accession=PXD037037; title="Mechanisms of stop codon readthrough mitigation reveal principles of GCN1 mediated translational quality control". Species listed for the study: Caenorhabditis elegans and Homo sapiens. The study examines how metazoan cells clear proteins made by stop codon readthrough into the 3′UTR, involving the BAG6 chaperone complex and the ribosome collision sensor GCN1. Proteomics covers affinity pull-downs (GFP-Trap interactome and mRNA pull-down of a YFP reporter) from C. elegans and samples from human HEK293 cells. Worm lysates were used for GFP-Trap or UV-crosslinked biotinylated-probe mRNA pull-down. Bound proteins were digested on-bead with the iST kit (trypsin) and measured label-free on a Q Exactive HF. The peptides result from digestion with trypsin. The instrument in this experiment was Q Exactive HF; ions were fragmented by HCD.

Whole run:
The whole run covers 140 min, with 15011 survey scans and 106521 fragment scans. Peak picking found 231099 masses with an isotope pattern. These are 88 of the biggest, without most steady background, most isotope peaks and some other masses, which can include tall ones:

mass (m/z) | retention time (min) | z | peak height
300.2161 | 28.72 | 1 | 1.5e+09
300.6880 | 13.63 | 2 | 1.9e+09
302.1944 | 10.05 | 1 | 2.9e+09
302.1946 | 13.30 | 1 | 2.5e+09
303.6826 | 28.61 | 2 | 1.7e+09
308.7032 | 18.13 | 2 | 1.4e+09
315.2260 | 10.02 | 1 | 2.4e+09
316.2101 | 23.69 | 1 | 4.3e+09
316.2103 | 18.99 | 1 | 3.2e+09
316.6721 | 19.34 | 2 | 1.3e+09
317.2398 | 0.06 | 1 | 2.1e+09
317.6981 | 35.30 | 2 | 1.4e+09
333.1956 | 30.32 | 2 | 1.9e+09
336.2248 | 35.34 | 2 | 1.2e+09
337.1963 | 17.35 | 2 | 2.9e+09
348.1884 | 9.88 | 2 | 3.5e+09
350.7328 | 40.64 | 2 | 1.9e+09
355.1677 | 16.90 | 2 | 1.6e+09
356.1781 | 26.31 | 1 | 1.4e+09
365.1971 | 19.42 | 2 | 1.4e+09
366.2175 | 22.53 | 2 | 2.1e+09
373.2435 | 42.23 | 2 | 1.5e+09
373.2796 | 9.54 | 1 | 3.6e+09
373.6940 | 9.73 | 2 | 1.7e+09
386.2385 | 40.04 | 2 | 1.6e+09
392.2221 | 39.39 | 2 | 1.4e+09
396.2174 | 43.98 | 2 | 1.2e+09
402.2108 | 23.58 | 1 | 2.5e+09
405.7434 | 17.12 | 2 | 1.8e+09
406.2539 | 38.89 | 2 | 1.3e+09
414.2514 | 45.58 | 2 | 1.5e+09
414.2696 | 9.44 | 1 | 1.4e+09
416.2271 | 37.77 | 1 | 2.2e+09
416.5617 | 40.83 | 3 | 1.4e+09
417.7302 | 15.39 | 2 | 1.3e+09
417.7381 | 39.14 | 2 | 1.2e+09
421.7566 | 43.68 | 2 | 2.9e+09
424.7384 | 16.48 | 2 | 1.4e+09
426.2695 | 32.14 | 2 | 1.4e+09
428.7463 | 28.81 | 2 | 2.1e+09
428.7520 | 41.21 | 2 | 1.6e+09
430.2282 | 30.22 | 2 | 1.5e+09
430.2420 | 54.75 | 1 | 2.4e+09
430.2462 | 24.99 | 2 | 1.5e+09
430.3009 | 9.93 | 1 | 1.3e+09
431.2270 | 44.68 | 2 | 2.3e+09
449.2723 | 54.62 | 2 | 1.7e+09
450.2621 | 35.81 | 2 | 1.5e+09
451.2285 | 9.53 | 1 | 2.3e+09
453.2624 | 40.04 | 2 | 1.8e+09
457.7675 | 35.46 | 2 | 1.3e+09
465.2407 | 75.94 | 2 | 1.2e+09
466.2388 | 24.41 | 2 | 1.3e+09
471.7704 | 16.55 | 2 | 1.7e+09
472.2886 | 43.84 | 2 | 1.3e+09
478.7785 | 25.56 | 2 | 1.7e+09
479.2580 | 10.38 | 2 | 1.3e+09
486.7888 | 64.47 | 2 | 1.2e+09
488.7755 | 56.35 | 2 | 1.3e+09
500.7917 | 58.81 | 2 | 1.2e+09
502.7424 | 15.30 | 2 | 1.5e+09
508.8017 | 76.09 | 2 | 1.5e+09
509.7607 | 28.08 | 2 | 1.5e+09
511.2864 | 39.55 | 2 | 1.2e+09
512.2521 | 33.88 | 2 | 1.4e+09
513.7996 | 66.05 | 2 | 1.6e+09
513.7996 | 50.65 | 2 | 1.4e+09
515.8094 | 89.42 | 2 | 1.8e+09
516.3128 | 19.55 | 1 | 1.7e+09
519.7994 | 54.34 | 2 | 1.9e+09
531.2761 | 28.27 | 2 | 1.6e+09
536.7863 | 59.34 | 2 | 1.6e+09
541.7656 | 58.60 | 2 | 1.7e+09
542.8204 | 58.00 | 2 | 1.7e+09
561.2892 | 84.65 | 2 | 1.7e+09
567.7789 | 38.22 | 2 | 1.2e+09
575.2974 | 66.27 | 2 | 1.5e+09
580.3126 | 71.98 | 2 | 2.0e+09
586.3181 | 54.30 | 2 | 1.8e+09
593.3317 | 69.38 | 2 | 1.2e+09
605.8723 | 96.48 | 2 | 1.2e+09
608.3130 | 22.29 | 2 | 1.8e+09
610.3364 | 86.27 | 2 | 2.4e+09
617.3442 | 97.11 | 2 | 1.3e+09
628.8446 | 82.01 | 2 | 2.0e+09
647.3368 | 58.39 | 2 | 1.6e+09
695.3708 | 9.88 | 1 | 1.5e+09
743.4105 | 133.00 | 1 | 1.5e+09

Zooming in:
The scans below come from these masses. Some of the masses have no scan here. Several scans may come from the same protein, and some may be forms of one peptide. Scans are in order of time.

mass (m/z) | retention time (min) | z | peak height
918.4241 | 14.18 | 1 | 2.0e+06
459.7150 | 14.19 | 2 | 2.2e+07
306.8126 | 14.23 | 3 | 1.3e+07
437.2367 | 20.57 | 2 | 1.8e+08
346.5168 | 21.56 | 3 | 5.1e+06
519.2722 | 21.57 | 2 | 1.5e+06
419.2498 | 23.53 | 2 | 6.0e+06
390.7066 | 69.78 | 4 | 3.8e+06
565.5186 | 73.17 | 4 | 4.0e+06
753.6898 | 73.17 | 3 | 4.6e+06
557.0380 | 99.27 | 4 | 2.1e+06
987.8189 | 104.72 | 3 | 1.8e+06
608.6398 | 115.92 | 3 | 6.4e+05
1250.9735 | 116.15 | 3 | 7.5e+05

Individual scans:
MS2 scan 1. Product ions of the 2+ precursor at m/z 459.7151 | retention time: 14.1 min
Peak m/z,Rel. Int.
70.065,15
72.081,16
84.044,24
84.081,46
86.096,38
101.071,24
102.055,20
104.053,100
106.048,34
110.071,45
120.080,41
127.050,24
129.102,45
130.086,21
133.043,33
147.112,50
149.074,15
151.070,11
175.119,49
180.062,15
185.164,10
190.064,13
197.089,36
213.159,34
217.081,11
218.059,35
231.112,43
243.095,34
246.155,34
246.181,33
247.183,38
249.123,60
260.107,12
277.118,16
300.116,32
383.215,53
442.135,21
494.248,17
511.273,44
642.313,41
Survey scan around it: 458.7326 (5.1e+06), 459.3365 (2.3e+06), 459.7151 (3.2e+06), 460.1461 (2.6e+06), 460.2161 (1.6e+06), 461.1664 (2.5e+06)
Fragment ions: 175.119 [y1 +R] | 246.155 [y2 +A] | 383.215 [y3 +H] | 511.273 [y4 +Q] | 642.313 [y5 +M] | 277.118 [b2 +EF] | 494.248 [y4-NH3] | 102.055 [a1] | 249.123 [a2] | 260.107 [int(MQ)] | 84.044 [imm(E-H2O)] | 101.071 [imm(Q)] | 104.053 [imm(M)] | 110.071 [imm(H)] | 120.080 [imm(F)]
Peptide: EFMQHAR
Confidence in the match: near certain, 99%
Runners-up: none
From: Large ribosomal subunit protein mL45 (MRPL45, Q9BRJ2, Homo sapiens)

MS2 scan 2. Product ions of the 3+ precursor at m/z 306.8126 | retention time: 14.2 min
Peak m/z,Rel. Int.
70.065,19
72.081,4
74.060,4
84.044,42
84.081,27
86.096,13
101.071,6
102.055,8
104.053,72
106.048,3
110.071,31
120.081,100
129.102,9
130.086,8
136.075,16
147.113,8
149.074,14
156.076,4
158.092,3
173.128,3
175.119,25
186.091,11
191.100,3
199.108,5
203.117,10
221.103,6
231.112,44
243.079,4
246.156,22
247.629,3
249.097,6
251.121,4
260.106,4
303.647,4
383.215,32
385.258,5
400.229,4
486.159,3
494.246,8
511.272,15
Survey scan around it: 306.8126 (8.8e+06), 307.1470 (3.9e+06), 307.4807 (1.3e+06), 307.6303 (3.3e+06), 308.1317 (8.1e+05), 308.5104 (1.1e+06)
The same neutral mass as scan 1, at another charge and at about the same time. Recurring here: scan 1's y1, y2, y3 and y4.
Fragment ions: 175.119 [y1 +R] | 246.156 [y2 +A] | 383.215 [y3 +H] | 511.272 [y4 +Q] | 158.092 [y1-NH3] | 494.246 [y4-NH3] | 247.629 [y4-NH3²⁺] | 102.055 [a1] | 260.106 [int(MQ)] | 84.044 [imm(E-H2O)] | 101.071 [imm(Q)] | 104.053 [imm(M)] | 110.071 [imm(H)] | 120.081 [imm(F)]
Peptide: EFMQHAR
Confidence in the match: near certain, 98%
Runners-up: none
From: Large ribosomal subunit protein mL45 (MRPL45, Q9BRJ2, Homo sapiens)

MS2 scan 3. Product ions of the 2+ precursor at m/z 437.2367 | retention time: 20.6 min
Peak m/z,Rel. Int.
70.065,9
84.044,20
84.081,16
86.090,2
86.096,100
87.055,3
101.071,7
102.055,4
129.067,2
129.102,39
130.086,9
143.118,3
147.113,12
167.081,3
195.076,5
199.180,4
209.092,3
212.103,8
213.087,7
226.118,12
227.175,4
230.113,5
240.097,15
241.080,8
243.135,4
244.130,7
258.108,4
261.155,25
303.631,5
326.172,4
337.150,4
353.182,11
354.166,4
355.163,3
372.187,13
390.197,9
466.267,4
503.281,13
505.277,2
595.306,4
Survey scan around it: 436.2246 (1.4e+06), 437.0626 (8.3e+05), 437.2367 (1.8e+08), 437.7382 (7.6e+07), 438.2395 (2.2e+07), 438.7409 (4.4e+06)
Fragment ions: 147.113 [y1 +K] | 261.155 [y2 +N] | 390.197 [y3 +E] | 503.281 [y4 +L] | 258.108 [b2 +QE] | 129.102 [y1-H2O] | 130.086 [y1-NH3] | 244.130 [y2-NH3] | 372.187 [y3-H2O] | 240.097 [b2-H2O] | 241.080 [b2-NH3] | 353.182 [b3-H2O] | 354.166 [b3-NH3] | 466.267 [b4-H2O] | 595.306 [b5-H2O] | 101.071 [a1] | 230.113 [a2] | 199.180 [int(IL-CO)] | 227.175 [int(IL)] | 243.135 [int(EI)] | 84.044 [imm(E-H2O)] | 84.081 [imm(K-NH3)] | 86.096 [imm(L/I)] | 87.055 [imm(N)] | 102.055 [imm(E)]
Peptide: QEILENK
Confidence in the match: near certain, 99%
Runners-up: none
From: Sorting and assembly machinery component 50 homolog (SAMM50, Q9Y512, Homo sapiens)

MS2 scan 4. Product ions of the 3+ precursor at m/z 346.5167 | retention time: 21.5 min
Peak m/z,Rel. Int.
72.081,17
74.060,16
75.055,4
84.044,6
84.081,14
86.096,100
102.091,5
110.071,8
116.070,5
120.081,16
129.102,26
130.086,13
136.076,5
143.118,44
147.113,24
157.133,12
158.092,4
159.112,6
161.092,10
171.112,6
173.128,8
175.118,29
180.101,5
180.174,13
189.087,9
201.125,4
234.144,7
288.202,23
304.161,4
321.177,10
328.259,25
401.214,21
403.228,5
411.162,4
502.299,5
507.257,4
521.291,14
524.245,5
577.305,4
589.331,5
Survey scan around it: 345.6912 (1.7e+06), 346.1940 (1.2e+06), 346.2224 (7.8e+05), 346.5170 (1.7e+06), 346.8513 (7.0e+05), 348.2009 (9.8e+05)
Fragment ions: 175.118 [y1 +R] | 304.161 [y2 +E] | 401.214 [y3 +P] | 201.125 [b2 +LS] | 524.245 [b5 +HDA] | 158.092 [y1-NH3] | 173.128 [a2] | 411.162 [int(SHDA)] | 84.044 [imm(E-H2O)] | 86.096 [imm(L/I)] | 110.071 [imm(H)]
Peptide: LSHDALPER
Confidence in the match: near certain, 99%
Runners-up: none
From: Alpha-mannosidase 2x (MAN2A2, P49641, Homo sapiens)

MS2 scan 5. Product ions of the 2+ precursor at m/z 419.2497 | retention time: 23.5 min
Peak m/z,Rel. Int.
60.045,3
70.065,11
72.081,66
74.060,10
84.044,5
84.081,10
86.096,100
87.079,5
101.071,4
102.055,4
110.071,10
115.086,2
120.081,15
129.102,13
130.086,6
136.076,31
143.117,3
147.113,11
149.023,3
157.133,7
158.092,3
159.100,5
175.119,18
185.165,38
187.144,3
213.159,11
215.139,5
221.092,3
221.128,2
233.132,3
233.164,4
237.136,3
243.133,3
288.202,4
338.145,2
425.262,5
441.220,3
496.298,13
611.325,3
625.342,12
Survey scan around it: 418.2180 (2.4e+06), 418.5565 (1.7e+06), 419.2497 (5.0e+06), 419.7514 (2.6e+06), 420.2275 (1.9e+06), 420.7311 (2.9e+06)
Fragment ions: 175.119 [y1 +R] | 288.202 [y2 +L] | 425.262 [y3 +H] | 496.298 [y4 +A] | 625.342 [y5 +E] | 213.159 [b2 +VL] | 158.092 [y1-NH3] | 185.165 [a2] | 215.139 [int(LE-CO)] | 243.133 [int(LE)] | 338.145 [int(EAH)] | 72.081 [imm(V)] | 84.044 [imm(E-H2O)] | 86.096 [imm(L/I)] | 102.055 [imm(E)] | 110.071 [imm(H)]
Peptide: VLEAHLR
Confidence in the match: near certain, 98%
Runners-up: none
From: Alpha-mannosidase 2x (MAN2A2, P49641, Homo sapiens)

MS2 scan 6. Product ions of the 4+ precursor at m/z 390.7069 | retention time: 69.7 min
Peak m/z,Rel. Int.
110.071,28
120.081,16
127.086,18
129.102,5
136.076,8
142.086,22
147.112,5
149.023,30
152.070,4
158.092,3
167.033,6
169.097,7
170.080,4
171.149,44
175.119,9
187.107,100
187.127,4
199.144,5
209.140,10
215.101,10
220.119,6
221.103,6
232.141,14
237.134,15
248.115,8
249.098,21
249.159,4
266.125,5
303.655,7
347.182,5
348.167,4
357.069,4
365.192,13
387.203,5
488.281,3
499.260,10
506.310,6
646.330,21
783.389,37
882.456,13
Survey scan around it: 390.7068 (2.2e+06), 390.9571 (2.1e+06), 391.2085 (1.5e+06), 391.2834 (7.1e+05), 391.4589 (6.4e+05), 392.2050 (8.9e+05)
Fragment ions: 175.119 [y1 +R] | 232.141 [y2 +G] | 499.260 [y5 +D(-18.01)GL] | 646.330 [y6 +F] | 783.389 [y7 +H] | 882.456 [y8 +V] | 215.101 [b2 +DV] | 158.092 [y1-NH3] | 187.107 [a2] | 171.149 [int(VV-CO)] | 199.144 [int(VV)] | 209.140 [int(HV-CO)] | 237.134 [int(HV)] | 266.125 [int(QH)] | 365.192 [int(VQH)] | 110.071 [imm(H)] | 120.081 [imm(F)]
Peptide: DVVVQHVHFD(-18.01)GLGR
Confidence in the match: very likely, 85%
Runners-up: none
From: Sorting and assembly machinery component 50 homolog (SAMM50, Q9Y512, Homo sapiens)

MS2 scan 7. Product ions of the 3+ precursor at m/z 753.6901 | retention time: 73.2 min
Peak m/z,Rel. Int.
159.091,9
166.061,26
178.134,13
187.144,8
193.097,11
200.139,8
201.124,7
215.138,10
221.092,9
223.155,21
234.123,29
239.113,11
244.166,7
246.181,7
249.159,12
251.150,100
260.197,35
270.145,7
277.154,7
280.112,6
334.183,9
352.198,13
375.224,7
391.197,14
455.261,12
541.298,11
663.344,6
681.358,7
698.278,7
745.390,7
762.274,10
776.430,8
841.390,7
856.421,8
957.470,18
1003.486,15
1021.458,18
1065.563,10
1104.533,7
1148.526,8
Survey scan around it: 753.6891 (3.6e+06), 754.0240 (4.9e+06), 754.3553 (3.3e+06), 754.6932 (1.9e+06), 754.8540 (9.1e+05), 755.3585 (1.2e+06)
Fragment ions: 260.197 [y2 +IK] | 375.224 [y3 +D] | 1021.458 [y8] | 251.150 [b2 +LH] | 352.198 [b3 +T] | 745.390 [y6-CH4SO] | 957.470 [y8-CH4SO] | 1104.533 [y9-CH4SO] | 334.183 [b3-H2O] | 776.430 [b7-H2O] | 223.155 [a2] | 187.144 [int(TL-CO)] | 201.124 [int(VT)] | 215.138 [int(TL)] | 239.113 [int(HT)] | 762.274 [int(PDM(+15.99)TWD)] | 159.091 [imm(W)]
Peptide: LHTLVTEHC(+57.02)FPDM(+15.99)TWDIK
Confidence in the match: very likely, 90%
Runners-up: none
From: Large ribosomal subunit protein mL45 (MRPL45, Q9BRJ2, Homo sapiens)

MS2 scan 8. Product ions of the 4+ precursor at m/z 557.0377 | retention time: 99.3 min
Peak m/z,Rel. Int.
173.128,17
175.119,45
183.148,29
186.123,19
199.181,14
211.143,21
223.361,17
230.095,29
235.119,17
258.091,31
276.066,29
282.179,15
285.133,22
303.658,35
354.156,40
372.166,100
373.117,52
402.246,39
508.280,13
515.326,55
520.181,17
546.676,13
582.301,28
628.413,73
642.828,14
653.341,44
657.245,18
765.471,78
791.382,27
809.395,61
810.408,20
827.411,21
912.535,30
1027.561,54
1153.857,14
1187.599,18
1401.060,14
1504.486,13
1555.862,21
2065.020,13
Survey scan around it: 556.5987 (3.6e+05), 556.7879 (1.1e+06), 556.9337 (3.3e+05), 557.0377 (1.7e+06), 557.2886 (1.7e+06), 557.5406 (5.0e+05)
Fragment ions: 175.119 [y1 +R] | 402.246 [y3 +NL] | 515.326 [y4 +L] | 628.413 [y5 +L] | 765.471 [y6 +H] | 912.535 [y7 +F] | 1027.561 [y8 +D] | 1187.599 [y9 +C(+57.02)] | 642.828 [y10²⁺ +P] | 372.166 [b3 +SFH] | 582.301 [b5 +PL] | 653.341 [b6 +A] | 827.411 [b8 +SS] | 354.156 [b3-H2O] | 809.395 [b8-H2O] | 183.148 [int(PL-CO)] | 211.143 [int(PL)] | 230.095 [int(PC(+57.02)-CO)] | 235.119 [int(HP)] | 258.091 [int(PC(+57.02))] | 276.066 [int(C(+57.02)D)] | 282.179 [int(PLA)] | 285.133 [int(FH)] | 373.117 [int(PC(+57.02)D)] | 657.245 [int(PC(+57.02)DFH)]
Peptide: SFHPLASSLPC(+57.02)DFHLLNLR selected as M+1
Confidence in the match: near certain, 99%
Runners-up: none
From: Alpha-mannosidase 2x (MAN2A2, P49641, Homo sapiens)

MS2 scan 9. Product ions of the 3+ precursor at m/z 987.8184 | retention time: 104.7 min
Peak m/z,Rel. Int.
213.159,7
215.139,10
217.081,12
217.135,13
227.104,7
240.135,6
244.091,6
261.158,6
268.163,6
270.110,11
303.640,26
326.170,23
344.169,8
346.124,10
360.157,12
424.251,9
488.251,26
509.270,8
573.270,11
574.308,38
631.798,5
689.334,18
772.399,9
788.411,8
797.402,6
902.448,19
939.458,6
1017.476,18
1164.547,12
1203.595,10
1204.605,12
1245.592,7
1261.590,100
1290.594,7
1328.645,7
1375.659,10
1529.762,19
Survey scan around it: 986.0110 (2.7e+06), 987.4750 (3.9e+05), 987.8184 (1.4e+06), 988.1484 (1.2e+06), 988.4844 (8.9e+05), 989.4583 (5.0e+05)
Fragment ions: 574.308 [y5] | 689.334 [y6 +D] | 788.411 [y7 +V] | 902.448 [y8 +N] | 1017.476 [y9 +D] | 1164.547 [y10 +F] | 1261.590 [y11 +P] | 344.169 [y2-NH3] | 215.139 [int(LT)] | 217.081 [int(SE)] | 227.104 [int(PE)] | 346.124 [int(SEE)] | 360.157 [int(PFD)] | 573.270 [int(PFDNV)]
Peptide: GQKPELQM(+15.99)LTVSEELPFDNVDGGVWR selected as M+1
Confidence in the match: very likely, 85%
Runners-up: none
From: Alpha-mannosidase 2x (MAN2A2, P49641, Homo sapiens)

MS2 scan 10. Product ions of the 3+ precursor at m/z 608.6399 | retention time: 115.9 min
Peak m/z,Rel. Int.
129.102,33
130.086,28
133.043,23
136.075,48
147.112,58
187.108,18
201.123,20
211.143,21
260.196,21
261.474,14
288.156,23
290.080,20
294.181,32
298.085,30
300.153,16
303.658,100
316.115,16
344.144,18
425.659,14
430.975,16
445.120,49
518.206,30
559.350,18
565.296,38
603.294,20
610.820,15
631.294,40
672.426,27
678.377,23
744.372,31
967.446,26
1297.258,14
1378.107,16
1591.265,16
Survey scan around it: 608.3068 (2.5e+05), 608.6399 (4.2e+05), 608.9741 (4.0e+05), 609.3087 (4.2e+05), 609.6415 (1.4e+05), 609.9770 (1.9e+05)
Fragment ions: 147.112 [y1 +K] | 294.181 [y2 +F] | 565.296 [y5 +GDV] | 678.377 [y6 +I] | 967.446 [y8 +C(+57.02)E] | 288.156 [b2 +TK(+58.01)] | 518.206 [b4 +DD] | 631.294 [b5 +I] | 744.372 [b6 +I] | 129.102 [y1-H2O] | 130.086 [y1-NH3] | 603.294 [a5] | 300.153 [int(EIG)] | 344.144 [int(DDI)] | 133.043 [imm(C(cam))]
Peptide: TK(+58.01)DDIIIC(+57.02)EIGDVFK
Confidence in the match: likely, 75%
Runners-up: none
From: Sorting and assembly machinery component 50 homolog (SAMM50, Q9Y512, Homo sapiens), if the peptide is right

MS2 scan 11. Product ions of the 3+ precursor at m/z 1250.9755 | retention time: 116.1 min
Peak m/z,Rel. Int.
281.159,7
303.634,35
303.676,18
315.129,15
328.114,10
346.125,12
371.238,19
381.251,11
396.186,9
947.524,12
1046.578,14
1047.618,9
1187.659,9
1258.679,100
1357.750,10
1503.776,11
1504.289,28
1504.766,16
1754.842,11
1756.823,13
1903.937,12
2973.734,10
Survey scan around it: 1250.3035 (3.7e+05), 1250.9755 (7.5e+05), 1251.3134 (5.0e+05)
Fragment ions: 371.238 [y3 +PVR] | 947.524 [y8] | 1258.679 [y11 +PDV] | 1357.750 [y12 +V] | 1503.776 [y28²⁺] | 315.129 [int(EGQ)] | 328.114 [int(SEE-H2O)] | 346.125 [int(SEE)] | 1504.289 [y28²⁺ isotope]
Peptide: VLSEEGQPLAVQISAHWSSATEAVPDVYQVSVPVR selected as M+2
Confidence in the match: toss-up, 55%
Runners-up: none
From: Alpha-mannosidase 2x (MAN2A2, P49641, Homo sapiens), if the peptide is right

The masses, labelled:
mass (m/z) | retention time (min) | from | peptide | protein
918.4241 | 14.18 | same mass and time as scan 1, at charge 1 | EFMQHAR | MRPL45
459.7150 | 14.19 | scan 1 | EFMQHAR | MRPL45
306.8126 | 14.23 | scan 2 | EFMQHAR | MRPL45
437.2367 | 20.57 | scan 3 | QEILENK | SAMM50
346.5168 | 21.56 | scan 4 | LSHDALPER | MAN2A2
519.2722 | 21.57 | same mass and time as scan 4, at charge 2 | LSHDALPER | MAN2A2
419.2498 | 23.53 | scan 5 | VLEAHLR | MAN2A2
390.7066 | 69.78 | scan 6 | DVVVQHVHFD(-18.01)GLGR | SAMM50
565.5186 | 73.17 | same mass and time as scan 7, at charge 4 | LHTLVTEHC(+57.02)FPDM(+15.99)TWDIK | MRPL45
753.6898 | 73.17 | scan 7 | LHTLVTEHC(+57.02)FPDM(+15.99)TWDIK | MRPL45
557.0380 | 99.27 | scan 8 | SFHPLASSLPC(+57.02)DFHLLNLR selected as M+1 | MAN2A2
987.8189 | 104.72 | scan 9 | GQKPELQM(+15.99)LTVSEELPFDNVDGGVWR selected as M+1 | MAN2A2
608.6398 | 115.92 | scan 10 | TK(+58.01)DDIIIC(+57.02)EIGDVFK (uncertain) | SAMM50, if the peptide is right
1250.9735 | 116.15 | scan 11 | VLSEEGQPLAVQISAHWSSATEAVPDVYQVSVPVR selected as M+2 (uncertain) | MAN2A2, if the peptide is right

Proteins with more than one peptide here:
- Scans 1, 2 and 7: 2 peptides of Large ribosomal subunit protein mL45 (MRPL45, Q9BRJ2, Homo sapiens). These scans cover residues 55-61 and 160-177 of its 306 residues.
- Scans 3 and 6: 2 peptides of Sorting and assembly machinery component 50 homolog (SAMM50, Q9Y512, Homo sapiens). These scans cover residues 37-57 of its 469 residues. Scan 10 may belong here too.
- Scans 4, 5, 8 and 9: 4 peptides of Alpha-mannosidase 2x (MAN2A2, P49641, Homo sapiens). These scans cover residues 124-149, 520-526, 630-638 and 1040-1058 of its 1150 residues. Scan 11 may belong here too.